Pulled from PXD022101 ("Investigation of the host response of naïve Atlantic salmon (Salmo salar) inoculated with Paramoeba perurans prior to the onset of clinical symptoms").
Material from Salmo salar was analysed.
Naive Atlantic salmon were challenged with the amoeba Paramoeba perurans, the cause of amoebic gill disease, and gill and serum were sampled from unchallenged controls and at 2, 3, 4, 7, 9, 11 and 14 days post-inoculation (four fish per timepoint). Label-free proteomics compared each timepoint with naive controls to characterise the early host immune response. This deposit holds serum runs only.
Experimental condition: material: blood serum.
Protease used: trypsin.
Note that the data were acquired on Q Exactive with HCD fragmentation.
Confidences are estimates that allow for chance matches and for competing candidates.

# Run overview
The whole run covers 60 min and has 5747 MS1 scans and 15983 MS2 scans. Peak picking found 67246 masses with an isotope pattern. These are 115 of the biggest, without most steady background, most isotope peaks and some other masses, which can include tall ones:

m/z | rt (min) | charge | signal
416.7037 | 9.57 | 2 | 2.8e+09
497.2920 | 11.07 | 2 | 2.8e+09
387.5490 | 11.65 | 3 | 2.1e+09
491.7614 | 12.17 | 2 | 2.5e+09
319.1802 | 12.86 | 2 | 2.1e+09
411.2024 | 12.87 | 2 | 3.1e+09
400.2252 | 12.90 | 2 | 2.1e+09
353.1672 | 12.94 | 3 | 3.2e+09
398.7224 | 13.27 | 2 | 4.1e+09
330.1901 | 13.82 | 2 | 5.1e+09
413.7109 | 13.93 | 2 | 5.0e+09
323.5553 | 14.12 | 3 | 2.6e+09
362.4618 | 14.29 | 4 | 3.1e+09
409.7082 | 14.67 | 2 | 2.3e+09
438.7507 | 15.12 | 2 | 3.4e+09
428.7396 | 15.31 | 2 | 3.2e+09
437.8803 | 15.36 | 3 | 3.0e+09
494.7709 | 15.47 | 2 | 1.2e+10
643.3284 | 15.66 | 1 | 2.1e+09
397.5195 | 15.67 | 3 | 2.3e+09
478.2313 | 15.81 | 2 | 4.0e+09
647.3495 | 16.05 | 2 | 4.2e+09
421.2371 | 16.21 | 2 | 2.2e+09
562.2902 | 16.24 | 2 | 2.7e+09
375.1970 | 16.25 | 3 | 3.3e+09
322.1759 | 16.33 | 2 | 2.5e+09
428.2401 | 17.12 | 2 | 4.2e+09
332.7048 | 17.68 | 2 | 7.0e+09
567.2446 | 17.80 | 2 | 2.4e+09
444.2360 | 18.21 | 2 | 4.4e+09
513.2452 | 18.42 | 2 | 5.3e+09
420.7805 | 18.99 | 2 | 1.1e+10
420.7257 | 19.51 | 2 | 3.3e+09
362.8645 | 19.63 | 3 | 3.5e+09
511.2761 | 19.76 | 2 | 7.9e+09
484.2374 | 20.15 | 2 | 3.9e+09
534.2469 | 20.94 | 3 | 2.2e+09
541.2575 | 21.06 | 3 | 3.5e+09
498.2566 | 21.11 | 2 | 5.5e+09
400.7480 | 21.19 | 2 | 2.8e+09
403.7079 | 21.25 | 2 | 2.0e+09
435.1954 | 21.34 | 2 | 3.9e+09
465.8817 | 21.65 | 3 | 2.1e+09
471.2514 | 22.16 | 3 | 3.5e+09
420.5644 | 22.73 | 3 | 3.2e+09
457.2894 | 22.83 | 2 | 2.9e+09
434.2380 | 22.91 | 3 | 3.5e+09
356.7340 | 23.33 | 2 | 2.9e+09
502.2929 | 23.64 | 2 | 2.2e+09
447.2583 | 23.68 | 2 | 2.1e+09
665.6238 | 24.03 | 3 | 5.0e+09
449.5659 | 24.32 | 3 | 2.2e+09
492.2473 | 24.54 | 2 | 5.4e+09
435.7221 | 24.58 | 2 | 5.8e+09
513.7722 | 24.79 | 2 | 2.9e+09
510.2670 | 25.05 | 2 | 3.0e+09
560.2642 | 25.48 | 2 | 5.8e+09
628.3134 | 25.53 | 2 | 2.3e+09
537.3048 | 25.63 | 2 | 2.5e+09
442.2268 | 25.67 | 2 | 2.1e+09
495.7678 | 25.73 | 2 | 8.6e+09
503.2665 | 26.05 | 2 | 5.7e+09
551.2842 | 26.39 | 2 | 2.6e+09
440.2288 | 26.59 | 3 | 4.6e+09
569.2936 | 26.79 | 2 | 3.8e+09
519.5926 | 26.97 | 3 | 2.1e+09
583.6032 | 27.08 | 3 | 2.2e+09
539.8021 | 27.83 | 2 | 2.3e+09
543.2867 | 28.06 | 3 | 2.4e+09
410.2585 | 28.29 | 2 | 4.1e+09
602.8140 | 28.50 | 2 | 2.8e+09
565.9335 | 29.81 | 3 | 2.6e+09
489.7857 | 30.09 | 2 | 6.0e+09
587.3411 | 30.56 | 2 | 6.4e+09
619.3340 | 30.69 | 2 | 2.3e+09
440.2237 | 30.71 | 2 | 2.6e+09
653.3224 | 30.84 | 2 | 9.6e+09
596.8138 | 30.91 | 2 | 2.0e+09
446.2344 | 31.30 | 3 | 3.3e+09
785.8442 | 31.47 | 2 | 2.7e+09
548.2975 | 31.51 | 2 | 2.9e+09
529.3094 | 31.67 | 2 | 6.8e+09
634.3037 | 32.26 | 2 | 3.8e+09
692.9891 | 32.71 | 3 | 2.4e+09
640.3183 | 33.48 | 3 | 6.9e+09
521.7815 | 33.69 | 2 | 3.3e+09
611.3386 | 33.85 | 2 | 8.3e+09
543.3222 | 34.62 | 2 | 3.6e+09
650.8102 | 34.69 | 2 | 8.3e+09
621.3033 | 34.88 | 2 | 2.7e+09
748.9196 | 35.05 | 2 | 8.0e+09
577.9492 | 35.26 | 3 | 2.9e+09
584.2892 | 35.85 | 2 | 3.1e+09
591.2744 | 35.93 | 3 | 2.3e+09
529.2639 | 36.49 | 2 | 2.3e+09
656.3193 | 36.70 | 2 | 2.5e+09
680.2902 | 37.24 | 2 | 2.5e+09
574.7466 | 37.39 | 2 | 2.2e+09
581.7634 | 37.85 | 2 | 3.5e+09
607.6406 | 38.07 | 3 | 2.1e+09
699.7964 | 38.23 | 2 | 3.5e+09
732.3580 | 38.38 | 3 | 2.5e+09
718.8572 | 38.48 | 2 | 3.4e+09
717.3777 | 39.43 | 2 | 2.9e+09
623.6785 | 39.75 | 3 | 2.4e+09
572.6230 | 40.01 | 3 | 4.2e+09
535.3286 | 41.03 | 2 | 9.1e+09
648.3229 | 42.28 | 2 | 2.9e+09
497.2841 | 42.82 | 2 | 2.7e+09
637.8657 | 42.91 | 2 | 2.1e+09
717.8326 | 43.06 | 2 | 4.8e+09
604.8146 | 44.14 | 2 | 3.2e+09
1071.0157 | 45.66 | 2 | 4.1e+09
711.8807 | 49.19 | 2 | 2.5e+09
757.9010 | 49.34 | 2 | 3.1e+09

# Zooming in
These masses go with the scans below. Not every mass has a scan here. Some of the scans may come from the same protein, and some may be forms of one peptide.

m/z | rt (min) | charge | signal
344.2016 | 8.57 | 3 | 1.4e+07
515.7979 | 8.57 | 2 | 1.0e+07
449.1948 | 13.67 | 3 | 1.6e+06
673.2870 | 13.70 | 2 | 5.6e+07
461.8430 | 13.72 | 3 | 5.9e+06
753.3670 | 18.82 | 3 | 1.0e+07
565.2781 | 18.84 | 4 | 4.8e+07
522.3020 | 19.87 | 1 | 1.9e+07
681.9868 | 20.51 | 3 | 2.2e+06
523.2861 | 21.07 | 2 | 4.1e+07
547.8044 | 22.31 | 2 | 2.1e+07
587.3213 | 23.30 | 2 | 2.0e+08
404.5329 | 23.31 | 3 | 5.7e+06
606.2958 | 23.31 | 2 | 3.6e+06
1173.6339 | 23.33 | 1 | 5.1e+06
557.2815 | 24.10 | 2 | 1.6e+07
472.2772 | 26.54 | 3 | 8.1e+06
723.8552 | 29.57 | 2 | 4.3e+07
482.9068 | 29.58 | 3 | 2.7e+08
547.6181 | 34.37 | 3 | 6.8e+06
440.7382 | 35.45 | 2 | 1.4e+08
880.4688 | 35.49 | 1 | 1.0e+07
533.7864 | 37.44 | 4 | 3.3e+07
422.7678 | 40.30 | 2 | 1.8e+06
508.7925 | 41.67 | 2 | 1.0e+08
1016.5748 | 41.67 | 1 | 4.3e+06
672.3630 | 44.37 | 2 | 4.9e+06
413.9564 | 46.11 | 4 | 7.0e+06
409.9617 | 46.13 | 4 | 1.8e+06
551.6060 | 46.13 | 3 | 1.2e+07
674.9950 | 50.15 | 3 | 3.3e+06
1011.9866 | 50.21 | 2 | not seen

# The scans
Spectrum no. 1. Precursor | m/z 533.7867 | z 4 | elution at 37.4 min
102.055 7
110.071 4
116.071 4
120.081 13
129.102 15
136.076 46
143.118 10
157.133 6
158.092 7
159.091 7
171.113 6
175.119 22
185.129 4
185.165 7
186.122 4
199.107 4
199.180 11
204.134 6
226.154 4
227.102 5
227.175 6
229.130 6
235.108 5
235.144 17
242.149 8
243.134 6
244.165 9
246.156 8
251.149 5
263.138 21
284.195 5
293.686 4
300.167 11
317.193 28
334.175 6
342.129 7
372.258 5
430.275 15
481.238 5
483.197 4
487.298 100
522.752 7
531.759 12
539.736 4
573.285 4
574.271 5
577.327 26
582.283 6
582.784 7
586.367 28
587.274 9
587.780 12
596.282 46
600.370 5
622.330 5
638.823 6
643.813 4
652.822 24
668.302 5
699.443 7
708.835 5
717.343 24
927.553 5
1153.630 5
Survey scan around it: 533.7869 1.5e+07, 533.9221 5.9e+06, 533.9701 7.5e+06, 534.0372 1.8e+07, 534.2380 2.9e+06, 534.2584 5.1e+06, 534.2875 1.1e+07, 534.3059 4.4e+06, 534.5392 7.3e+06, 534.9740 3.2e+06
Proposed peptide: LLGAHMSHNTELEIVGLAAR (0.99)
Peak assignments:
| m/z | ion |
|---|---|
| 102.055 | Imm-E |
| 110.071 | Imm-H |
| 143.118 | internal-LG-CO |
| 157.133 | internal-LA-CO |
| 158.092 | y1-NH3 |
| 171.113 | internal-LG |
| 175.119 | y1 |
| 185.129 | internal-LA |
| 199.180 | a2 |
| 227.175 | b2 |
| 229.130 | y2-NH3 |
| 242.149 | internal-LGA |
| 243.134 | internal-EL |
| 246.156 | y2 |
| 284.195 | b3 |
| 293.686 | y6++ |
| 300.167 | y3-NH3 |
| 317.193 | y3 |
| 430.275 | y4 |
| 481.238 | b9++ |
| 487.298 | y5 |
| 522.752 | b10-H2O++ |
| 531.759 | b10++ |
| 577.327 | y11-H2O++ |
| 586.367 | y6 |
| 587.274 | b11-H2O++ |
| 587.780 | b11-H2O++ iso1 |
| 596.282 | b11++ |
| 643.813 | b12-H2O++ |
| 652.822 | b12++ |
| 708.835 | b13-NH3++ |
| 717.343 | b13++ |
Looks chimeric with: VYALPEDLVEVKPK, charge 3, m/z 533.97; its peaks: y2 244.165, b2 263.138, b3 334.175, y3 372.258, y5 600.370, y6 699.443, y8 927.553

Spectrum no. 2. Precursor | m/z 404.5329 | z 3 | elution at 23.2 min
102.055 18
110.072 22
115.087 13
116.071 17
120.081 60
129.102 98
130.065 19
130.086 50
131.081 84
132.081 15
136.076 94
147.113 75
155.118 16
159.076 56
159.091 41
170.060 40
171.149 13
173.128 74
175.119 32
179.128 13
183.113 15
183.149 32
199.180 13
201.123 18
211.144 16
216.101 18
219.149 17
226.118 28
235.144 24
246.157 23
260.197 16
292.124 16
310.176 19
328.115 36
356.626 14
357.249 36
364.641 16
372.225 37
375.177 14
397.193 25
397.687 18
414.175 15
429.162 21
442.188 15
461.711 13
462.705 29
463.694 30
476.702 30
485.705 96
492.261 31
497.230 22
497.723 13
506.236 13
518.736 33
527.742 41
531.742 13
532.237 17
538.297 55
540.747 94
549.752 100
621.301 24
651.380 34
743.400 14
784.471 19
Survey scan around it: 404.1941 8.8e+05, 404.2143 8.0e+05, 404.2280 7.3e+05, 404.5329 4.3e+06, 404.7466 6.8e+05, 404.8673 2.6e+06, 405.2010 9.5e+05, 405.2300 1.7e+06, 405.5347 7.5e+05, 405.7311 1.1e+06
Proposed peptide: ISAETDTVPLK plus a calcium ion in place of two protons (+37.947 Da), site not determined (0.90)
Peak assignments:
| m/z | ion |
|---|---|
| 102.055 | Imm-E |
| 129.102 | y1-H2O |
| 130.086 | y1-NH3 |
| 147.113 | y1 |
| 173.128 | a2 |
| 179.128 | y3++ |
| 183.113 | b2-H2O |
| 201.123 | b2 |
| 260.197 | y2 |
| 357.249 | y3 |
| 397.193 | y7-H2O++ |
| 397.687 | y7-NH3++ |
| 461.711 | y8-H2O++ |
| 497.230 | y9-H2O++ |
| 497.723 | y9-NH3++ |
| 506.236 | y9++ |
| 540.747 | y10-H2O++ |
| 549.752 | y10++ |

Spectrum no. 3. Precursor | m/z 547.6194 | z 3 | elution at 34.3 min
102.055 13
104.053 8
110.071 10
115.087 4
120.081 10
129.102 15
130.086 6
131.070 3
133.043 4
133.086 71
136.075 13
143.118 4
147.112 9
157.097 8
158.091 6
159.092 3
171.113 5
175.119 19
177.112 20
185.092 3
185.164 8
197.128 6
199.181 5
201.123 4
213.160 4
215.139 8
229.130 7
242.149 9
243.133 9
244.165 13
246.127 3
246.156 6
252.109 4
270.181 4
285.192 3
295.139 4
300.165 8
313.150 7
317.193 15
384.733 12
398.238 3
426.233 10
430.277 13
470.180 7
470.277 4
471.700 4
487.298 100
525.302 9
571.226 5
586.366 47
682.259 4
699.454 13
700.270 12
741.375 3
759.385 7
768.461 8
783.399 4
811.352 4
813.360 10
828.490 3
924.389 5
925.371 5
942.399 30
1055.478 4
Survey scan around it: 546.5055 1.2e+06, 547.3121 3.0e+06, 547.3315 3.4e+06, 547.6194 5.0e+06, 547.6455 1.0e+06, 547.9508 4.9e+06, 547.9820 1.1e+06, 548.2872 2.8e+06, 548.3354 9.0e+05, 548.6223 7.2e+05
Compared with scan 1, this peptide measures about 491.28 Da lighter. The peaks in common include scan 1's y1, y2, y3, y4, y5 and y6. Moved by the same mass, divided by the ion's charge: that scan's b13++ to 471.700 (b8++ here).
Proposed peptide: MSHNTELEIVGLAAR (0.99)
Peak assignments:
| m/z | ion |
|---|---|
| 102.055 | Imm-E |
| 104.053 | Imm-M |
| 110.071 | Imm-H |
| 129.102 | internal-VG-CO |
| 143.118 | internal-GL-CO |
| 157.097 | internal-VG |
| 158.091 | y1-NH3 |
| 171.113 | internal-GL |
| 175.119 | y1 |
| 185.164 | internal-IV-CO |
| 213.160 | internal-IV |
| 215.139 | internal-EL-CO |
| 229.130 | y2-NH3 |
| 242.149 | internal-GLA |
| 243.133 | internal-EL |
| 246.156 | y2 |
| 252.109 | internal-HN |
| 270.181 | internal-IVG |
| 300.165 | y3-NH3 |
| 317.193 | y3 |
| 430.277 | y4 |
| 470.180 | b4 |
| 470.277 | y5-NH3 |
| 471.700 | b8++ |
| 487.298 | y5 |
| 571.226 | b5 |
| 586.366 | y6 |
| 682.259 | b6-H2O |
| 699.454 | y7 |
| 700.270 | b6 |
| 813.360 | b7 |
| 828.490 | y8 |
| 924.389 | b8-H2O |
| 925.371 | b8-NH3 |
| 942.399 | b8 |
| 1055.478 | b9 |

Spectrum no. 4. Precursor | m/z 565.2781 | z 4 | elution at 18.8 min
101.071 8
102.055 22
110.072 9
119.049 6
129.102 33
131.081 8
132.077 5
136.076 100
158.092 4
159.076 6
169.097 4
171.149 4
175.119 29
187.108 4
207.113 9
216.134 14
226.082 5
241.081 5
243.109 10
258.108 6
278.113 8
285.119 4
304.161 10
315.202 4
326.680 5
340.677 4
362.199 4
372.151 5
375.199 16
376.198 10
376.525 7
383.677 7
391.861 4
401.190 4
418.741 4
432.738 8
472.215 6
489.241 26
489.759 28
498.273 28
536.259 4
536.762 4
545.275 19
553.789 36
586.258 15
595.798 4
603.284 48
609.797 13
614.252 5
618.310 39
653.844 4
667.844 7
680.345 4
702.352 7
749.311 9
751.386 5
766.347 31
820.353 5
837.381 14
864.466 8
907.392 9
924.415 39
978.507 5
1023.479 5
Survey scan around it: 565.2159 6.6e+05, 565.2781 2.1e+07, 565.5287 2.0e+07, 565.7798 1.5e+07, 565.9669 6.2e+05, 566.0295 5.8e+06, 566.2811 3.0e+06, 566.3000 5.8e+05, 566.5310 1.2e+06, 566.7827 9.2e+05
Proposed peptide: SKVNNHALNQEVSAYNNAER (0.99)
Peak assignments:
| m/z | ion |
|---|---|
| 101.071 | Imm-Q |
| 102.055 | Imm-E |
| 110.072 | Imm-H |
| 131.081 | internal-SA-CO |
| 136.076 | Imm-Y |
| 158.092 | y1-NH3 |
| 159.076 | internal-SA |
| 169.097 | internal-VS-H2O |
| 175.119 | y1 |
| 187.108 | internal-VS |
| 216.134 | b2 |
| 243.109 | internal-NQ |
| 258.108 | internal-QE |
| 278.113 | internal-YN |
| 304.161 | y2 |
| 315.202 | b3 |
| 340.677 | b6++ |
| 372.151 | internal-NQE |
| 375.199 | y3 |
| 376.198 | b7++ |
| 383.677 | y6++ |
| 432.738 | b8++ |
| 472.215 | y4-NH3 |
| 489.241 | y4 |
| 489.759 | b9++ |
| 545.275 | b10-NH3++ |
| 553.789 | b10++ |
| 586.258 | y5-NH3 |
| 603.284 | y5 |
| 609.797 | b11-NH3++ |
| 618.310 | b11++ |
| 667.844 | b12++ |
| 680.345 | b6 |
| 702.352 | b13-H2O++ |
| 751.386 | b7 |
| 766.347 | y6 |
| 820.353 | y7-NH3 |
| 837.381 | y7 |
| 864.466 | b8 |
| 907.392 | y8-NH3 |
| 924.415 | y8 |
| 978.507 | b9 |
| 1023.479 | y9 |

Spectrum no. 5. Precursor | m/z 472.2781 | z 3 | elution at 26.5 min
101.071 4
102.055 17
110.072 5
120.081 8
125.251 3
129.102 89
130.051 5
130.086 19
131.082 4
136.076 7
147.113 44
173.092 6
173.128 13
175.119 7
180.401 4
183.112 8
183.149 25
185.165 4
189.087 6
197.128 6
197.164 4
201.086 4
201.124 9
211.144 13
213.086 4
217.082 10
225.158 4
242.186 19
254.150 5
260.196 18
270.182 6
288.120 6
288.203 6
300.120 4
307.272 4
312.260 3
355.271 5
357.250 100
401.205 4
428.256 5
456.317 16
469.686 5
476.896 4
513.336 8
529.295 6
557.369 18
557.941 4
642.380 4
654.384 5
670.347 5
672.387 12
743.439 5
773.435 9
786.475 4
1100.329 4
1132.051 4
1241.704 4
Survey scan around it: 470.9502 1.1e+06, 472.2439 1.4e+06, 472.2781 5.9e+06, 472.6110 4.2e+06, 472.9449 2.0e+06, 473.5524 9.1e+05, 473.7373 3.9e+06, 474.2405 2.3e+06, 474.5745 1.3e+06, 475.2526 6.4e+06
Relative to scan 2, this peptide measures about 203.24 Da heavier. Shared peaks include that scan's y1, y2 and y3.
Proposed peptide: LKISAETDTVPLK (0.99)
Peak assignments:
| m/z | ion |
|---|---|
| 102.055 | Imm-E |
| 129.102 | y1-H2O |
| 130.086 | y1-NH3 |
| 147.113 | y1 |
| 173.092 | internal-AE-CO |
| 173.128 | internal-IS-CO |
| 183.112 | internal-IS-H2O |
| 183.149 | internal-PL-CO |
| 189.087 | internal-TD-CO |
| 197.128 | internal-VP |
| 201.086 | internal-AE |
| 201.124 | internal-IS |
| 211.144 | internal-PL |
| 217.082 | internal-TD |
| 225.158 | b2-NH3 |
| 242.186 | b2 |
| 260.196 | y2 |
| 270.182 | y5-H2O++ |
| 288.120 | internal-SAE |
| 355.271 | b3 |
| 357.250 | y3 |
| 401.205 | internal-ISAE |
| 456.317 | y4 |
| 513.336 | b5 |
| 557.369 | y5 |
| 642.380 | b6 |
| 654.384 | y6-H2O |
| 672.387 | y6 |
| 743.439 | b7 |
| 773.435 | y7 |

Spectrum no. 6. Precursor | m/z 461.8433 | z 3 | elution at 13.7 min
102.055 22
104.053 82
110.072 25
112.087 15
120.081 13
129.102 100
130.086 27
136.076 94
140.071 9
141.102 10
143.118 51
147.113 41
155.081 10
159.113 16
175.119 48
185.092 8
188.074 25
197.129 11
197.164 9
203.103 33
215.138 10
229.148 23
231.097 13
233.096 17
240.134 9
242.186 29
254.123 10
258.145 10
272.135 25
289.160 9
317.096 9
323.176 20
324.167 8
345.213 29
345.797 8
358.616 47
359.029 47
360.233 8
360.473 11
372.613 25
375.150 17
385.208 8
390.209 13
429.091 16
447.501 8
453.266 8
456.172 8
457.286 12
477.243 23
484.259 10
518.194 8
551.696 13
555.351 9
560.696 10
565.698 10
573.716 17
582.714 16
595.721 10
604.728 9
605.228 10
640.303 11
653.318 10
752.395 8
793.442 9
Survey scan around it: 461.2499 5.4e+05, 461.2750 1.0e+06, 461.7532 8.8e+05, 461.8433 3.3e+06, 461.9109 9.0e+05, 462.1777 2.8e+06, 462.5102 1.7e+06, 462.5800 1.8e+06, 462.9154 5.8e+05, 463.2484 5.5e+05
Proposed peptide: METNTEYSTNR, carrying a calcium ion in place of two protons (+37.947 Da) at an undetermined site (0.75)
Peak assignments:
| m/z | ion |
|---|---|
| 102.055 | Imm-E |
| 104.053 | Imm-M |
| 112.087 | Imm-R-NH3 |
| 136.076 | Imm-Y |
| 175.119 | y1 |
| 233.096 | a2 |
| 272.135 | y2-NH3 |
| 289.160 | y2 |
| 375.150 | y9+++ |
| 390.209 | y3 |
| 456.172 | parent-NH3+++ |
| 477.243 | y4 |
| 640.303 | y5 |

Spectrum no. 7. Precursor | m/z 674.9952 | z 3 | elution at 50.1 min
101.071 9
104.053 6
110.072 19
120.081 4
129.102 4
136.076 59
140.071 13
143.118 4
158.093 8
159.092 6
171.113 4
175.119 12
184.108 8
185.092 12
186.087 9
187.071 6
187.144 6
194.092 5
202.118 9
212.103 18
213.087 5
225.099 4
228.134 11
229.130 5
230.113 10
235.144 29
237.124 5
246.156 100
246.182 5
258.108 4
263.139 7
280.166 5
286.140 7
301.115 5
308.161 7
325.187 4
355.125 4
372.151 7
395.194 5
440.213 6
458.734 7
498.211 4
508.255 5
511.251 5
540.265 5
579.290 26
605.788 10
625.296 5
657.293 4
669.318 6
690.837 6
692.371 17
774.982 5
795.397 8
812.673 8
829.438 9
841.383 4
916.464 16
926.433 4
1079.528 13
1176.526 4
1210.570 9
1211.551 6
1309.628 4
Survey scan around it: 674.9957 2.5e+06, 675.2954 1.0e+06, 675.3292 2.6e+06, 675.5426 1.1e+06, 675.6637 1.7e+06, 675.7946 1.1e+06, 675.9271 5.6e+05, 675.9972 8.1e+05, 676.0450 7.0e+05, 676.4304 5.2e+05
Proposed peptide: QTINADAVMYSHIAFDAR (0.99)
Peak assignments:
| m/z | ion |
|---|---|
| 101.071 | a1 |
| 104.053 | Imm-M |
| 110.072 | Imm-H |
| 120.081 | Imm-F |
| 136.076 | Imm-Y |
| 143.118 | internal-AV-CO |
| 158.093 | y1-NH3 |
| 171.113 | internal-AV |
| 175.119 | y1 |
| 186.087 | internal-NA |
| 187.071 | internal-AD |
| 202.118 | a2 |
| 212.103 | b2-H2O |
| 213.087 | b2-NH3 |
| 225.099 | internal-SH |
| 228.134 | internal-IN |
| 229.130 | y2-NH3 |
| 230.113 | b2 |
| 246.156 | y2 |
| 258.108 | internal-ADA |
| 286.140 | internal-DAV |
| 301.115 | internal-NAD |
| 325.187 | b3-H2O |
| 372.151 | internal-NADA |
| 440.213 | b4-NH3 |
| 458.734 | y8++ |
| 508.255 | y4 |
| 511.251 | b5-NH3 |
| 540.265 | y9++ |
| 579.290 | y5 |
| 605.788 | y10++ |
| 625.296 | b6-H2O |
| 657.293 | b12-H2O++ |
| 669.318 | parent-NH3+++ |
| 690.837 | y12++ |
| 692.371 | y6 |
| 795.397 | b8-H2O |
| 829.438 | y7 |
| 916.464 | y8 |
| 926.433 | b9-H2O |
| 1079.528 | y9 |
| 1176.526 | b11-H2O |
| 1210.570 | y10 |
| 1309.628 | y11 |

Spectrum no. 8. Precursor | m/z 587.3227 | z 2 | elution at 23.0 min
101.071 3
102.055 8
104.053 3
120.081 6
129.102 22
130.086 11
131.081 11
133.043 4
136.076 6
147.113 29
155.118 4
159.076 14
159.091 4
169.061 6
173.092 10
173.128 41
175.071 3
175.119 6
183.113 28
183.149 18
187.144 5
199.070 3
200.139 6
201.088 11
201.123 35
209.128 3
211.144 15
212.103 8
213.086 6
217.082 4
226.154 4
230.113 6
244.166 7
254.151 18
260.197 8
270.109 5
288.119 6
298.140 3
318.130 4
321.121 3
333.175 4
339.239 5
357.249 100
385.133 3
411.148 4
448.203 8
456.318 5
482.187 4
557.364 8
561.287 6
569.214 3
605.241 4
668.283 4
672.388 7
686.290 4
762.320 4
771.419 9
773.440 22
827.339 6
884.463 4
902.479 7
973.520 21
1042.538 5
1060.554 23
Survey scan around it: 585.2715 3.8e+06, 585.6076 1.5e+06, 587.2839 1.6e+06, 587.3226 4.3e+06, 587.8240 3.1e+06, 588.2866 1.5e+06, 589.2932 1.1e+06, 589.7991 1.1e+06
Relative to scan 2, this peptide measures about 37.95 Da lighter. Shared peaks include that scan's b2, y1, y2 and y3.
Proposed peptide: ISAETDTVPLK (0.99)
Peak assignments:
| m/z | ion |
|---|---|
| 102.055 | Imm-E |
| 129.102 | y1-H2O |
| 130.086 | y1-NH3 |
| 131.081 | internal-SA-CO |
| 147.113 | y1 |
| 159.076 | internal-SA |
| 173.092 | internal-AE-CO |
| 173.128 | a2 |
| 183.113 | b2-H2O |
| 183.149 | internal-PL-CO |
| 199.070 | internal-TD-H2O |
| 201.088 | internal-AE |
| 201.123 | b2 |
| 211.144 | internal-PL |
| 217.082 | internal-TD |
| 244.166 | a3 |
| 254.151 | b3-H2O |
| 260.197 | y2 |
| 270.109 | internal-SAE-H2O |
| 288.119 | internal-SAE |
| 318.130 | internal-TDT |
| 339.239 | y3-H2O |
| 357.249 | y3 |
| 456.318 | y4 |
| 557.364 | y5 |
| 672.388 | y6 |
| 773.440 | y7 |
| 884.463 | y8-H2O |
| 902.479 | y8 |
| 973.520 | y9 |
| 1042.538 | y10-H2O |
| 1060.554 | y10 |

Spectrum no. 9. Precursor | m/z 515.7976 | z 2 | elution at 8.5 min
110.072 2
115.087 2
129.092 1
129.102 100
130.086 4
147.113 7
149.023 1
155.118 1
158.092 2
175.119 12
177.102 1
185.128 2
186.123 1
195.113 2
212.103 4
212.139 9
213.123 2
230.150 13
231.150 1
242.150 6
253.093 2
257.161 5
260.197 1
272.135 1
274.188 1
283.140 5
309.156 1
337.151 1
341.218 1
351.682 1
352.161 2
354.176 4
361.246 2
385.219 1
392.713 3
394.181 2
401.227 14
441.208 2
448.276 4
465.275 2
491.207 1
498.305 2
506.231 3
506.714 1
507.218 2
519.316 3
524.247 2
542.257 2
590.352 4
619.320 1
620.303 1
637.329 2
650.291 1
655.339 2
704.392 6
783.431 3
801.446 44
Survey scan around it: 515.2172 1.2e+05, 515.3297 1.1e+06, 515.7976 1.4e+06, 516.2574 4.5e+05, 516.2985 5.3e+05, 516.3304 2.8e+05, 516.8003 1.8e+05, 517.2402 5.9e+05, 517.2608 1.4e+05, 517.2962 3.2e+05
Proposed peptide: TKPNAASTLK (0.99)
Peak assignments:
| m/z | ion |
|---|---|
| 129.102 | y1-H2O |
| 130.086 | y1-NH3 |
| 147.113 | y1 |
| 212.139 | b2-H2O |
| 213.123 | b2-NH3 |
| 230.150 | b2 |
| 260.197 | y2 |
| 283.140 | internal-PNA |
| 354.176 | internal-PNAA |
| 361.246 | y3 |
| 392.713 | y8-NH3++ |
| 401.227 | y8++ |
| 441.208 | internal-PNAAS |
| 448.276 | y4 |
| 465.275 | y9++ |
| 519.316 | y5 |
| 542.257 | internal-PNAAST |
| 590.352 | y6 |
| 704.392 | y7 |
| 783.431 | y8-H2O |
| 801.446 | y8 |

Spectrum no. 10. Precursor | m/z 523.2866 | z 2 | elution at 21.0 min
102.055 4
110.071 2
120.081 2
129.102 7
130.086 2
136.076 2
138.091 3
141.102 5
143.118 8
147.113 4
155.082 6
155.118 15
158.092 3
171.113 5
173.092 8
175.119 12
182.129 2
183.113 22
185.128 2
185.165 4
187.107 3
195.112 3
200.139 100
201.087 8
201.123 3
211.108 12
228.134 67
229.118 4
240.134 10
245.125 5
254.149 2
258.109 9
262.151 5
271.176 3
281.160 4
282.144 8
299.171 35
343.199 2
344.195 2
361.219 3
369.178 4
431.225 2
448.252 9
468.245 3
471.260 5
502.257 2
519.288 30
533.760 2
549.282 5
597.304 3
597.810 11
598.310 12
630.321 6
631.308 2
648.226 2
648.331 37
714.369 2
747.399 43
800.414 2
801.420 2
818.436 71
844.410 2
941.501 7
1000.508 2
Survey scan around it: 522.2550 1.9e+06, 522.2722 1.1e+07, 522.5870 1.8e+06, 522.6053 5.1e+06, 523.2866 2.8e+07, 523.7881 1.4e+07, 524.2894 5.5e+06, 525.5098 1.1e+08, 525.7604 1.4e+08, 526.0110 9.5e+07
Proposed peptide: NLAVEASVSR (0.99)
Peak assignments:
| m/z | ion |
|---|---|
| 102.055 | Imm-E |
| 143.118 | internal-AV-CO |
| 158.092 | y1-NH3 |
| 171.113 | internal-AV |
| 173.092 | internal-EA-CO |
| 175.119 | y1 |
| 185.128 | internal-LA |
| 187.107 | internal-SV |
| 200.139 | a2 |
| 201.087 | internal-EA |
| 201.123 | internal-VE-CO |
| 211.108 | b2-NH3 |
| 228.134 | b2 |
| 229.118 | internal-VE |
| 245.125 | y2-NH3 |
| 262.151 | y2 |
| 271.176 | a3 |
| 281.160 | b3-H2O |
| 282.144 | b3-NH3 |
| 299.171 | b3 |
| 344.195 | y3-NH3 |
| 361.219 | y3 |
| 431.225 | y4-NH3 |
| 448.252 | y4 |
| 502.257 | y5-NH3 |
| 519.288 | y5 |
| 630.321 | y6-H2O |
| 631.308 | y6-NH3 |
| 648.331 | y6 |
| 747.399 | y7 |
| 818.436 | y8 |

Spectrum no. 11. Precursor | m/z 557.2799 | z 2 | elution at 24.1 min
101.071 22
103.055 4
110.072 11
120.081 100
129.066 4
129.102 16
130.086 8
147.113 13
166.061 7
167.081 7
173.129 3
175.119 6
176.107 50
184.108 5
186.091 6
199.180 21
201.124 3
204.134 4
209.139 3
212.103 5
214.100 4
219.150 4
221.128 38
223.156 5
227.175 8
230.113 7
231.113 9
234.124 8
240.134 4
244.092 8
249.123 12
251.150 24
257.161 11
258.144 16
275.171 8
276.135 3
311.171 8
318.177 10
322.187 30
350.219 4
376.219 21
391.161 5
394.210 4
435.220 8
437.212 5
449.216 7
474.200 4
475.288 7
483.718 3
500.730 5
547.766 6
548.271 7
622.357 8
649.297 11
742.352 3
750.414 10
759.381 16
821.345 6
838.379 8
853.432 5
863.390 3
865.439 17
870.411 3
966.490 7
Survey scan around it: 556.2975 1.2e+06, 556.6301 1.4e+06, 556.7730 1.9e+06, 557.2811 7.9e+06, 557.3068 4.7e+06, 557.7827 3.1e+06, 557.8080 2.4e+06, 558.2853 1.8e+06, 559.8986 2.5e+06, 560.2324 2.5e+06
Proposed peptide: FTN(deam)GAFVTQK (0.99)
Peak assignments:
| m/z | ion |
|---|---|
| 101.071 | Imm-Q |
| 120.081 | Imm-F |
| 129.066 | internal-GA |
| 129.102 | y1-H2O |
| 130.086 | y1-NH3 |
| 147.113 | y1 |
| 173.129 | internal-VT-CO |
| 201.124 | internal-VT |
| 212.103 | internal-TQ-H2O |
| 221.128 | a2 |
| 230.113 | internal-TQ |
| 231.113 | b2-H2O |
| 244.092 | internal-N(deam)GA |
| 249.123 | b2 |
| 257.161 | y2-H2O |
| 258.144 | y2-NH3 |
| 275.171 | y2 |
| 276.135 | internal-GAF |
| 376.219 | y3 |
| 391.161 | internal-N(deam)GAF |
| 474.200 | b5-H2O |
| 475.288 | y4 |
| 548.271 | parent-H2O++ |
| 622.357 | y5 |
| 750.414 | y7 |
| 865.439 | y8 |
| 966.490 | y9 |

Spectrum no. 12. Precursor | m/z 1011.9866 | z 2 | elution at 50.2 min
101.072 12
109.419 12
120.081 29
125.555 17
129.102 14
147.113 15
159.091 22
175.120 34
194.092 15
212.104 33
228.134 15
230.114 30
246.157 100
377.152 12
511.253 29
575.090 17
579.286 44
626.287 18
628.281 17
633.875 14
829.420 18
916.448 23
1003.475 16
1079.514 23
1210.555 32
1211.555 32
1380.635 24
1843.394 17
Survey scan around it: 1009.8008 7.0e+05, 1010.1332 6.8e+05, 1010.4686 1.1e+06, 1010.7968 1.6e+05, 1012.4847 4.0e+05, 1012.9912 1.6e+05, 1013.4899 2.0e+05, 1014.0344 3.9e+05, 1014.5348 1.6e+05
The same neutral mass as scan 7, in a different charge state and at about the same time. Recurring here: scan 7's b2, y1, y2, y5, y7, y8, y9 and y10.
Proposed peptide: QTINADAVMYSHIAFDAR (0.90)
Peak assignments:
| m/z | ion |
|---|---|
| 101.072 | a1 |
| 120.081 | Imm-F |
| 175.120 | y1 |
| 212.104 | b2-H2O |
| 228.134 | internal-IN |
| 230.114 | b2 |
| 246.157 | y2 |
| 511.253 | b5-NH3 |
| 579.286 | y5 |
| 626.287 | b6-NH3 |
| 829.420 | y7 |
| 916.448 | y8 |
| 1003.475 | parent-NH3++ |
| 1079.514 | y9 |
| 1210.555 | y10 |
| 1211.555 | y10 iso1 |

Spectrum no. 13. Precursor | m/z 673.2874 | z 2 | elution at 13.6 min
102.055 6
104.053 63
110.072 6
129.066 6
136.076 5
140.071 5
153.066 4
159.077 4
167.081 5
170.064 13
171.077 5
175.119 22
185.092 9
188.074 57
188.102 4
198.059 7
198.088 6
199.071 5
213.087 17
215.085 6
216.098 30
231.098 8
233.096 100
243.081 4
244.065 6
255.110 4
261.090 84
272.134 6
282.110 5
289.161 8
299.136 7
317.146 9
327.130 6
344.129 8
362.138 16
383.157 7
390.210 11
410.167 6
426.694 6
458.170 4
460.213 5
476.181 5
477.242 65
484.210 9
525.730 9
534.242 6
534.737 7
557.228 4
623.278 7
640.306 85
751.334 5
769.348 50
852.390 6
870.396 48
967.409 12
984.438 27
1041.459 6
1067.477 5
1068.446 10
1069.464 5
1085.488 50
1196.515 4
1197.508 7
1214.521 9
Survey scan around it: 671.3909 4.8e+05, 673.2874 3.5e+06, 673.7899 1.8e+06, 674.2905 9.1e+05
Proposed peptide: METNTEYSTNR (0.99)
Peak assignments:
| m/z | ion |
|---|---|
| 102.055 | Imm-E |
| 104.053 | Imm-M |
| 136.076 | Imm-Y |
| 175.119 | y1 |
| 188.102 | internal-TN-CO |
| 198.088 | internal-TN-H2O |
| 213.087 | internal-ET-H2O |
| 216.098 | internal-TN |
| 231.098 | internal-ET |
| 233.096 | a2 |
| 243.081 | b2-H2O |
| 261.090 | b2 |
| 272.134 | y2-NH3 |
| 289.161 | y2 |
| 299.136 | internal-TNT-H2O |
| 317.146 | internal-TNT |
| 344.129 | b3-H2O |
| 362.138 | b3 |
| 390.210 | y3 |
| 426.694 | y7-H2O++ |
| 458.170 | b4-H2O |
| 460.213 | y4-NH3 |
| 476.181 | b4 |
| 477.242 | y4 |
| 484.210 | y8-NH3++ |
| 534.242 | y9-H2O++ |
| 534.737 | y9-NH3++ |
| 623.278 | y5-NH3 |
| 640.306 | y5 |
| 751.334 | y6-H2O |
| 769.348 | y6 |
| 852.390 | y7-H2O |
| 870.396 | y7 |
| 967.409 | y8-NH3 |
| 984.438 | y8 |
| 1067.477 | y9-H2O |
| 1085.488 | y9 |
| 1196.515 | y10-H2O |
| 1197.508 | y10-NH3 |
| 1214.521 | y10 |

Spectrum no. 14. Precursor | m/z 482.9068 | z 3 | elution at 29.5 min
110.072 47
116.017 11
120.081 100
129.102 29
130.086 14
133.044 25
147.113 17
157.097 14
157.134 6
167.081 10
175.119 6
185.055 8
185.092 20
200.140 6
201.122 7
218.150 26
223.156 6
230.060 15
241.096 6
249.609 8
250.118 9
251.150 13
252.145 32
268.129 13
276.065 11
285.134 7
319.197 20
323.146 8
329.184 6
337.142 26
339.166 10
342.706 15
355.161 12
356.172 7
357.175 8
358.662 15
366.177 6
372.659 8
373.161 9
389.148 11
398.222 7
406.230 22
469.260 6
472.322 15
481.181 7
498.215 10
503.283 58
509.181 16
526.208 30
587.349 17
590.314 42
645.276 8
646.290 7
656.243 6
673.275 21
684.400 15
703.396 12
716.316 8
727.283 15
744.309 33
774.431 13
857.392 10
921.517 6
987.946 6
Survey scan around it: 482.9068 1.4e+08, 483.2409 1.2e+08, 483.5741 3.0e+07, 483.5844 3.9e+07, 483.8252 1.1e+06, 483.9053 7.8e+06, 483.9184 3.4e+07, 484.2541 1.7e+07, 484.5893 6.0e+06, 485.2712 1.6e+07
Proposed peptide: C(cam)DLHFAISPSTAK (0.99)
Peak assignments:
| m/z | ion |
|---|---|
| 110.072 | Imm-H |
| 120.081 | Imm-F |
| 129.102 | y1-H2O |
| 130.086 | y1-NH3 |
| 133.044 | a1 |
| 147.113 | y1 |
| 157.097 | internal-SP-CO |
| 167.081 | internal-SP-H2O |
| 185.092 | internal-SP |
| 200.140 | y2-H2O |
| 201.122 | y2-NH3 |
| 218.150 | y2 |
| 223.156 | internal-LH-CO |
| 251.150 | internal-LH |
| 252.145 | y5++ |
| 276.065 | b2 |
| 285.134 | internal-HF |
| 319.197 | y3 |
| 337.142 | b5++ |
| 356.172 | internal-HFA |
| 357.175 | internal-PSTA |
| 366.177 | internal-DLH |
| 372.659 | b6++ |
| 389.148 | b3 |
| 406.230 | y4 |
| 498.215 | a4 |
| 503.283 | y5 |
| 526.208 | b4 |
| 590.314 | y6 |
| 645.276 | a5 |
| 673.275 | b5 |
| 703.396 | y7 |
| 716.316 | a6 |
| 744.309 | b6 |
| 774.431 | y8 |
| 857.392 | b7 |

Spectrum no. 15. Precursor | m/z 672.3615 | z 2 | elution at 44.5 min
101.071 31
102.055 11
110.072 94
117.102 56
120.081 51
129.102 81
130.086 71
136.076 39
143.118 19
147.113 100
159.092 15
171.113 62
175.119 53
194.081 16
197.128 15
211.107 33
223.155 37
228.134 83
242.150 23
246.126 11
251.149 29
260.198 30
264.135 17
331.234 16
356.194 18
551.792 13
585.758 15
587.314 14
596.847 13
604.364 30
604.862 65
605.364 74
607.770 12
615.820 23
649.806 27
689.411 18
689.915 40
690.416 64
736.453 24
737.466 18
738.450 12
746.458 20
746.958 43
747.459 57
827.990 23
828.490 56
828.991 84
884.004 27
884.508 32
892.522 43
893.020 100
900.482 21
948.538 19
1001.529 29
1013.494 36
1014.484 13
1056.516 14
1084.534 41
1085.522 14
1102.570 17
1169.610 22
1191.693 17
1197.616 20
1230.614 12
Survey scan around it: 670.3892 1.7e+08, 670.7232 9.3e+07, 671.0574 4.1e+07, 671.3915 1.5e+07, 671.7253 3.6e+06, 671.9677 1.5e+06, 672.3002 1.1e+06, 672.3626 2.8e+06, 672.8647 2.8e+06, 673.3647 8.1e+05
Proposed peptide: LGATTASIFEALK + a sodium ion in place of a proton (+21.982 Da) (site open) (0.90)
Peak assignments:
| m/z | ion |
|---|---|
| 120.081 | Imm-F |
| 129.102 | y1-H2O |
| 130.086 | y1-NH3 |
| 143.118 | a2 |
| 147.113 | y1 |
| 171.113 | b2 |
| 242.150 | b3 |
| 260.198 | y2 |
| 331.234 | y3 |
| 551.792 | y10++ |
| 587.314 | y11++ |
| 615.820 | y12++ |
| 900.482 | y8 |
| 1001.529 | y9 |
| 1013.494 | b10 |
| 1084.534 | b11 |
| 1102.570 | y10 |
| 1197.616 | b12 |

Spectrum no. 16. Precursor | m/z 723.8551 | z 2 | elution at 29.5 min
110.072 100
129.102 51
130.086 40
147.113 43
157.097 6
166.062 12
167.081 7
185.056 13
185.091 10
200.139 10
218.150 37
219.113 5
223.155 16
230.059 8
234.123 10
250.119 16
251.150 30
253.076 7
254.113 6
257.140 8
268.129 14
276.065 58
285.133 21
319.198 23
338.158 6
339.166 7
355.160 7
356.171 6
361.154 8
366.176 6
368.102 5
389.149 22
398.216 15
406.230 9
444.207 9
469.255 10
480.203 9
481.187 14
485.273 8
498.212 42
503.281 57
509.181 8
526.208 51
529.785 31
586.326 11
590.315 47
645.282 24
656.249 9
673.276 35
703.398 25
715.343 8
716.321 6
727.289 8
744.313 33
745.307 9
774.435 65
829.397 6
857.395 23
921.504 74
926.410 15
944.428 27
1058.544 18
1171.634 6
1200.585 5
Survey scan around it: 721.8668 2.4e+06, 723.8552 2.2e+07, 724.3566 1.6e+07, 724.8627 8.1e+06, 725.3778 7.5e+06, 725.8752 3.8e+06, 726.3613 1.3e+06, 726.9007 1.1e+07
Same neutral mass as scan 14, in a different charge state and at about the same time. Shared peaks include that scan's y1, y2, y3, y4, y5, y6, y7 and y8.
Proposed peptide: C(cam)DLHFAISPSTAK (0.99)
Peak assignments:
| m/z | ion |
|---|---|
| 110.072 | Imm-H |
| 129.102 | y1-H2O |
| 130.086 | y1-NH3 |
| 147.113 | y1 |
| 157.097 | internal-SP-CO |
| 167.081 | internal-SP-H2O |
| 185.091 | internal-SP |
| 200.139 | y2-H2O |
| 218.150 | y2 |
| 219.113 | internal-FA |
| 223.155 | internal-LH-CO |
| 251.150 | internal-LH |
| 257.140 | internal-HF-CO |
| 276.065 | b2 |
| 285.133 | internal-HF |
| 319.198 | y3 |
| 356.171 | internal-HFA |
| 361.154 | a3 |
| 366.176 | internal-DLH |
| 389.149 | b3 |
| 398.216 | internal-LHF |
| 406.230 | y4 |
| 469.255 | internal-LHFA |
| 485.273 | y5-H2O |
| 498.212 | a4 |
| 503.281 | y5 |
| 526.208 | b4 |
| 529.785 | y10++ |
| 586.326 | y11++ |
| 590.315 | y6 |
| 645.282 | a5 |
| 673.276 | b5 |
| 703.398 | y7 |
| 715.343 | parent-NH3++ |
| 716.321 | a6 |
| 744.313 | b6 |
| 774.435 | y8 |
| 829.397 | a7 |
| 857.395 | b7 |
| 921.504 | y9 |
| 926.410 | b8-H2O |
| 944.428 | b8 |

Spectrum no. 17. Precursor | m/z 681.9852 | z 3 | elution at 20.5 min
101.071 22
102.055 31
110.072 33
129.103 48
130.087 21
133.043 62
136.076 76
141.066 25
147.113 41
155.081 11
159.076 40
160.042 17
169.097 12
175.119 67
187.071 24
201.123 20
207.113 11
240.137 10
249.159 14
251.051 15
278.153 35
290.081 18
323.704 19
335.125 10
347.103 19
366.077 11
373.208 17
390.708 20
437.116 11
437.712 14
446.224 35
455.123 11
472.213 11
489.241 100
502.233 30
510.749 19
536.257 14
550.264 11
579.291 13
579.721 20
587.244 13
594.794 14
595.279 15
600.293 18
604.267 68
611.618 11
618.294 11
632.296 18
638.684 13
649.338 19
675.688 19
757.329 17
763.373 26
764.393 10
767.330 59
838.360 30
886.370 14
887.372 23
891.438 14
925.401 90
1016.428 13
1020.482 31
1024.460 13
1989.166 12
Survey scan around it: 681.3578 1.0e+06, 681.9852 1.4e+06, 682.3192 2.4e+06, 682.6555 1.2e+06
Proposed peptide: VNNHALNQEVSAYN(deam)NAER (0.99)
Peak assignments:
| m/z | ion |
|---|---|
| 101.071 | Imm-Q |
| 102.055 | Imm-E |
| 110.072 | Imm-H |
| 136.076 | Imm-Y |
| 141.066 | internal-SA-H2O |
| 159.076 | internal-SA |
| 175.119 | y1 |
| 437.712 | b8-NH3++ |
| 446.224 | b8++ |
| 472.213 | y4-NH3 |
| 489.241 | y4 |
| 502.233 | b9-NH3++ |
| 510.749 | b9++ |
| 536.257 | b5 |
| 587.244 | y5-NH3 |
| 594.794 | b11-H2O++ |
| 595.279 | b11-NH3++ |
| 604.267 | y5 |
| 649.338 | b6 |
| 763.373 | b7 |
| 767.330 | y6 |
| 838.360 | y7 |
| 891.438 | b8 |
| 925.401 | y8 |
| 1020.482 | b9 |
| 1024.460 | y9 |

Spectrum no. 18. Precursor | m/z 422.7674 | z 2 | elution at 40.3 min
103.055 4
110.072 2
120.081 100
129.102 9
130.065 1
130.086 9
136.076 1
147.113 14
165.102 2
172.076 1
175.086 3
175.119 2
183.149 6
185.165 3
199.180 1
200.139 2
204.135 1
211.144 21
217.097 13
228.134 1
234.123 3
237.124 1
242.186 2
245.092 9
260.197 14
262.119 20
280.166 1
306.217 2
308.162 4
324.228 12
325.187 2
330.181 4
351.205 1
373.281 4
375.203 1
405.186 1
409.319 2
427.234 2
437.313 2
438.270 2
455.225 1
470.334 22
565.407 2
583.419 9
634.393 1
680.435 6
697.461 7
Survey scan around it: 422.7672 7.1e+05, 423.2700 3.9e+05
Proposed peptide: FNLPLIK (0.99)
Peak assignments:
| m/z | ion |
|---|---|
| 120.081 | Imm-F |
| 129.102 | y1-H2O |
| 130.086 | y1-NH3 |
| 147.113 | y1 |
| 183.149 | internal-LP-CO |
| 200.139 | internal-NL-CO |
| 211.144 | internal-LP |
| 228.134 | internal-NL |
| 234.123 | a2 |
| 242.186 | y2-H2O |
| 245.092 | b2-NH3 |
| 260.197 | y2 |
| 262.119 | b2 |
| 324.228 | internal-LPL |
| 325.187 | internal-NLP |
| 373.281 | y3 |
| 375.203 | b3 |
| 437.313 | internal-LPLI |
| 438.270 | internal-NLPL |
| 455.225 | b4-NH3 |
| 470.334 | y4 |
| 583.419 | y5 |
| 680.435 | y6-NH3 |
| 697.461 | y6 |

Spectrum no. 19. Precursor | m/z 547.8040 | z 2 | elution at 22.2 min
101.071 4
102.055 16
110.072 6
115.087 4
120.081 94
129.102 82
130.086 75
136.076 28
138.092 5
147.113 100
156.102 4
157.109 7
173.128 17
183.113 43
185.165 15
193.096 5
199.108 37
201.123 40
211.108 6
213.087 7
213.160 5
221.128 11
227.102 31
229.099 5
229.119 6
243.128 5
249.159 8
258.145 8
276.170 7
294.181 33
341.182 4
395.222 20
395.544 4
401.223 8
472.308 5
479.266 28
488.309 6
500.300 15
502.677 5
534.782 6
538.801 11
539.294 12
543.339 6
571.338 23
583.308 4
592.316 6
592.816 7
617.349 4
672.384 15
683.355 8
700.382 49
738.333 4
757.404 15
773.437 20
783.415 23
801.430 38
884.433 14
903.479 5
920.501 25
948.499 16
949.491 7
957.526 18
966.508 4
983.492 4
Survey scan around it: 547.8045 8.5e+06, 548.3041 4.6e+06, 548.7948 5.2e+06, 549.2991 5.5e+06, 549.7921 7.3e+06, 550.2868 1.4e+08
Proposed peptide: RMIVAETFK (0.99)
Peak assignments:
| m/z | ion |
|---|---|
| 102.055 | Imm-E |
| 120.081 | Imm-F |
| 129.102 | y1-H2O |
| 130.086 | y1-NH3 |
| 147.113 | y1 |
| 185.165 | internal-IV-CO |
| 213.160 | internal-IV |
| 276.170 | y2-H2O |
| 294.181 | y2 |
| 401.223 | b7++ |
| 472.308 | a4 |
| 500.300 | b4 |
| 538.801 | parent-H2O++ |
| 539.294 | parent-NH3++ |
| 543.339 | a5 |
| 571.338 | b5 |
| 672.384 | a6 |
| 683.355 | b6-NH3 |
| 700.382 | b6 |
| 773.437 | a7 |
| 783.415 | b7-H2O |
| 801.430 | b7 |
| 920.501 | y8-H2O |
| 948.499 | b8 |

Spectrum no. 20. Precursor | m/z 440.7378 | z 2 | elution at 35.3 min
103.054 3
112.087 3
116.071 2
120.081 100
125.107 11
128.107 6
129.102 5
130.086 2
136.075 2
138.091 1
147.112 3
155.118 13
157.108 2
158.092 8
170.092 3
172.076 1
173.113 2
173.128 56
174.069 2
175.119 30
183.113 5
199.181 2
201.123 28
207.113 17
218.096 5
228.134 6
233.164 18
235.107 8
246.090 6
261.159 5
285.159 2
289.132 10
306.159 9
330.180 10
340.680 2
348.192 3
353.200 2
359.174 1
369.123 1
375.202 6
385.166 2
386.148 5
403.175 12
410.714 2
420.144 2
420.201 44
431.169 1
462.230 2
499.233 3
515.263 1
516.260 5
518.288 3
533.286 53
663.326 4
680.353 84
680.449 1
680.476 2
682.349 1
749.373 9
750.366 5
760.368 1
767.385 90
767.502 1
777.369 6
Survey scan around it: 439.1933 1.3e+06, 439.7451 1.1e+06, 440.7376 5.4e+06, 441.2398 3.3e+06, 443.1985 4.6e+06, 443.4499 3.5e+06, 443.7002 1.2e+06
Proposed peptide: LSFLNMR (0.99)
Peak assignments:
| m/z | ion |
|---|---|
| 112.087 | Imm-R-NH3 |
| 120.081 | Imm-F |
| 157.108 | y1-H2O |
| 158.092 | y1-NH3 |
| 173.128 | a2 |
| 175.119 | y1 |
| 183.113 | b2-H2O |
| 201.123 | b2 |
| 207.113 | internal-SF-CO |
| 218.096 | internal-NM-CO |
| 228.134 | internal-LN |
| 233.164 | internal-FL-CO |
| 235.107 | internal-SF |
| 246.090 | internal-NM |
| 261.159 | internal-FL |
| 289.132 | y2-NH3 |
| 306.159 | y2 |
| 330.180 | b3-H2O |
| 340.680 | y5++ |
| 348.192 | b3 |
| 359.174 | internal-LNM |
| 375.202 | internal-FLN |
| 403.175 | y3-NH3 |
| 420.201 | y3 |
| 462.230 | internal-SFLN |
| 516.260 | y4-NH3 |
| 533.286 | y4 |
| 663.326 | y5-NH3 |
| 680.353 | y5 |
| 749.373 | y6-H2O |
| 750.366 | y6-NH3 |
| 767.385 | y6 |

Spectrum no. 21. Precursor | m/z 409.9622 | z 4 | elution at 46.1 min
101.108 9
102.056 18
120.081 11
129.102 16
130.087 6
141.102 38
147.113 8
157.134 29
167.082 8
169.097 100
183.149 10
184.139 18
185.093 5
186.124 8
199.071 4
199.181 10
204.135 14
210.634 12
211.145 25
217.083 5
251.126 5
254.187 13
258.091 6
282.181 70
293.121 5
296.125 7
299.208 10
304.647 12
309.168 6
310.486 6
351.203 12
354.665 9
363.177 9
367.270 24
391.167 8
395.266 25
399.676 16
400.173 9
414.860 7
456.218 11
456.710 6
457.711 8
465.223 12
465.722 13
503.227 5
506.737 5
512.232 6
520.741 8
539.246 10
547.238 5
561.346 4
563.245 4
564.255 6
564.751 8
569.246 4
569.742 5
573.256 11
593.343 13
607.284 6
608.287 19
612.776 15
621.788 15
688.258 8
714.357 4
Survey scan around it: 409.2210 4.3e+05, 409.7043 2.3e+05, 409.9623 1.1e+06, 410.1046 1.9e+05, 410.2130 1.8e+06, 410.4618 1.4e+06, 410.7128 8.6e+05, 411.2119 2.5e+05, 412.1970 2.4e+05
Proposed peptide: LPAIPSEISVPC(cam)FGK with a sodium ion in place of a proton (+21.982 Da) (unlocalised) (0.90)
Peak assignments:
| m/z | ion |
|---|---|
| 101.108 | Imm-K |
| 120.081 | Imm-F |
| 129.102 | y1-H2O |
| 130.087 | y1-NH3 |
| 147.113 | y1 |
| 183.149 | a2 |
| 186.124 | y2-H2O |
| 204.135 | y2 |
| 211.145 | b2 |
| 254.187 | a3 |
| 282.181 | b3 |
| 304.647 | y5++ |
| 351.203 | y3 |
| 367.270 | a4 |
| 395.266 | b4 |
| 520.741 | y9-H2O++ |
| 561.346 | b6-H2O |
| 564.751 | y10-NH3++ |
| 608.287 | y5 |
| 621.788 | y11++ |

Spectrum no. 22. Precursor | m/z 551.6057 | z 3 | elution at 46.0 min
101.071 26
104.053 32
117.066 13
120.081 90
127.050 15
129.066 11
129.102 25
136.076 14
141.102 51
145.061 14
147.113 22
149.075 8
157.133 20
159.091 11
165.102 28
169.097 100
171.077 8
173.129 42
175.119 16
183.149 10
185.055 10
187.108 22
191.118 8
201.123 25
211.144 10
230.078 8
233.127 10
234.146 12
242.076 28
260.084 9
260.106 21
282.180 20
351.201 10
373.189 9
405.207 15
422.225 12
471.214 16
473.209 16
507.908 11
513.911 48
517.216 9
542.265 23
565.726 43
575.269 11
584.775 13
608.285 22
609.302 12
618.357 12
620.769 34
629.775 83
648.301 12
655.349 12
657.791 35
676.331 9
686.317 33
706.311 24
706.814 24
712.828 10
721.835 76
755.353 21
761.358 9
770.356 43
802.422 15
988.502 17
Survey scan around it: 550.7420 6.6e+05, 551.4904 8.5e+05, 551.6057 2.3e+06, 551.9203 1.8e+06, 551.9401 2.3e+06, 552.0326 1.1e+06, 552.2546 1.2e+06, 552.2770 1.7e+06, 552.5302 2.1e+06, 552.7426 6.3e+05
Compared with scan 21, this peptide measures about 15.98 Da heavier. The peaks in common include scan 21's b2, b3, y1, y3 and y5. Shifted by that mass, divided by the ion's charge: that scan's y11++ to 629.775.
Proposed peptide: LPAIPSEISVPC(cam)FGK plus a calcium ion in place of two protons (+37.947 Da), site not determined (0.90)
Peak assignments:
| m/z | ion |
|---|---|
| 120.081 | Imm-F |
| 129.102 | y1-H2O |
| 147.113 | y1 |
| 183.149 | a2 |
| 187.108 | y2-NH3 |
| 211.144 | b2 |
| 282.180 | b3 |
| 351.201 | y3 |
| 513.911 | y14+++ |
| 608.285 | y5 |
| 620.769 | y11-H2O++ |
| 629.775 | y11++ |
| 686.317 | y12++ |
| 712.828 | y13-H2O++ |
| 721.835 | y13++ |
| 761.358 | y14-H2O++ |
| 770.356 | y14++ |

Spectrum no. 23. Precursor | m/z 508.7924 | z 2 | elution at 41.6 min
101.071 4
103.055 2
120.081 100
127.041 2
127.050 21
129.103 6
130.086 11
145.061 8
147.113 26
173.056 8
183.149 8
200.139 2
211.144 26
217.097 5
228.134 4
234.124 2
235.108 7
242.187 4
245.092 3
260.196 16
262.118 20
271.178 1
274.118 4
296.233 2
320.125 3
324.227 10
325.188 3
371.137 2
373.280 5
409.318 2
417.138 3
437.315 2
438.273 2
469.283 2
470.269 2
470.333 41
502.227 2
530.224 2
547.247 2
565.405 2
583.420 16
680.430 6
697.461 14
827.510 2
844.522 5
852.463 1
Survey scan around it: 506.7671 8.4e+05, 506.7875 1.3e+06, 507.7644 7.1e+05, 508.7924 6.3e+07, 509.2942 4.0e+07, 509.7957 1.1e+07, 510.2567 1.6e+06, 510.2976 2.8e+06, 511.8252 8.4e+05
Compared with scan 18, this peptide measures about 172.05 Da heavier. Recurring here: that scan's y1, y2, y3, y4, y5 and y6. Shifted by that mass: that scan's b3 to 547.247 (b5 here).
Proposed peptide: GDFNLPLIK (0.99)
Peak assignments:
| m/z | ion |
|---|---|
| 120.081 | Imm-F |
| 129.103 | y1-H2O |
| 130.086 | y1-NH3 |
| 145.061 | a2 |
| 147.113 | y1 |
| 173.056 | b2 |
| 183.149 | internal-LP-CO |
| 200.139 | internal-NL-CO |
| 211.144 | internal-LP |
| 228.134 | internal-NL |
| 234.124 | internal-FN-CO |
| 242.187 | y2-H2O |
| 260.196 | y2 |
| 262.118 | internal-FN |
| 320.125 | b3 |
| 324.227 | internal-LPL |
| 325.188 | internal-NLP |
| 373.280 | y3 |
| 417.138 | b4-NH3 |
| 437.315 | internal-LPLI |
| 438.273 | internal-NLPL |
| 470.333 | y4 |
| 530.224 | b5-NH3 |
| 547.247 | b5 |
| 583.420 | y5 |
| 680.430 | y6-NH3 |
| 697.461 | y6 |
| 827.510 | y7-NH3 |
| 844.522 | y7 |
| 852.463 | b8-H2O |

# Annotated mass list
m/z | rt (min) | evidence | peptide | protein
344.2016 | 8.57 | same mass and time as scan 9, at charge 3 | TKPNAASTLK | apobb.1
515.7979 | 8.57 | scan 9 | TKPNAASTLK | apobb.1
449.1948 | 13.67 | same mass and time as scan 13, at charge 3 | METNTEYSTNR | apobb.1
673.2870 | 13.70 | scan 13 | METNTEYSTNR | apobb.1
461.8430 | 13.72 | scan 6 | METNTEYSTNR, carrying a calcium ion in place of two protons (+37.947 Da) at an undetermined site (uncertain) | apobb.1, if the peptide is right
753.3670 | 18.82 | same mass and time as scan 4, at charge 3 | SKVNNHALNQEVSAYNNAER | apobb.1
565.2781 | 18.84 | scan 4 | SKVNNHALNQEVSAYNNAER | apobb.1
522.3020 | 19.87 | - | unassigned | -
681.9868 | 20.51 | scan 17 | VNNHALNQEVSAYN(deam)NAER | apobb.1
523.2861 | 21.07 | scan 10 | NLAVEASVSR | apobb.1
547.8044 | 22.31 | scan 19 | RMIVAETFK | apobb.1
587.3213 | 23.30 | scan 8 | ISAETDTVPLK | apobb.1
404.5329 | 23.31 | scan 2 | ISAETDTVPLK + a calcium ion in place of two protons (+37.947 Da) (site open) | apobb.1
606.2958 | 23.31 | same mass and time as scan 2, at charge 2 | ISAETDTVPLK, carrying a calcium ion in place of two protons (+37.947 Da) at an undetermined site | apobb.1
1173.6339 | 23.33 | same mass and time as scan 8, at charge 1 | ISAETDTVPLK | apobb.1
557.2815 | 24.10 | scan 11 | FTN(deam)GAFVTQK | apobb.1
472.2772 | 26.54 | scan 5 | LKISAETDTVPLK | apobb.1
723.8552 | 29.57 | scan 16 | C(cam)DLHFAISPSTAK | apobb.1
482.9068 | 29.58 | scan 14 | C(cam)DLHFAISPSTAK | apobb.1
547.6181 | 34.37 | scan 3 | MSHNTELEIVGLAAR | apobb.1
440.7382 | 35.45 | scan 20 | LSFLNMR | apobb.1
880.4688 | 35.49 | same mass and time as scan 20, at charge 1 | LSFLNMR | apobb.1
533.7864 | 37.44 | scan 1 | LLGAHMSHNTELEIVGLAAR | apobb.1
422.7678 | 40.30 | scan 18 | FNLPLIK | apobb.1
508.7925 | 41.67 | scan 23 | GDFNLPLIK | apobb.1
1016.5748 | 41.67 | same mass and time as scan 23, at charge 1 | GDFNLPLIK | apobb.1
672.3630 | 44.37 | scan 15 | LGATTASIFEALK with a sodium ion in place of a proton (+21.982 Da) (unlocalised) | apobb.1
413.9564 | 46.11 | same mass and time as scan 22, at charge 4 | LPAIPSEISVPC(cam)FGK + a calcium ion in place of two protons (+37.947 Da) (site open) | apobb.1
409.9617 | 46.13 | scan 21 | LPAIPSEISVPC(cam)FGK plus a sodium ion in place of a proton (+21.982 Da), site not determined | apobb.1
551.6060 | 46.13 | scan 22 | LPAIPSEISVPC(cam)FGK with a calcium ion in place of two protons (+37.947 Da); the site is not settled | apobb.1
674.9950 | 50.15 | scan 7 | QTINADAVMYSHIAFDAR | apobb.1
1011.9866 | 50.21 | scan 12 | QTINADAVMYSHIAFDAR | apobb.1

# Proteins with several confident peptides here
- Scans 1, 2, 3, 4, 5, 7, 8, 9, 10, 11, 12, 13, 14, 15, 16, 17, 18, 19, 20, 21, 22 and 23: 18 peptides of Apolipoprotein B-100 isoform X1 (apobb.1, A0A1S3M8X5). These scans cover residues 1563-1573, 1765-1784, 1891-1910, 2584-2598, 2663-2671, 2742-2751, 2782-2807, 2810-2827, 2975-2981, 3055-3067, 3141-3150, 3153-3161 and 3245-3254 of its 3630 residues. Scan 6 may belong here too.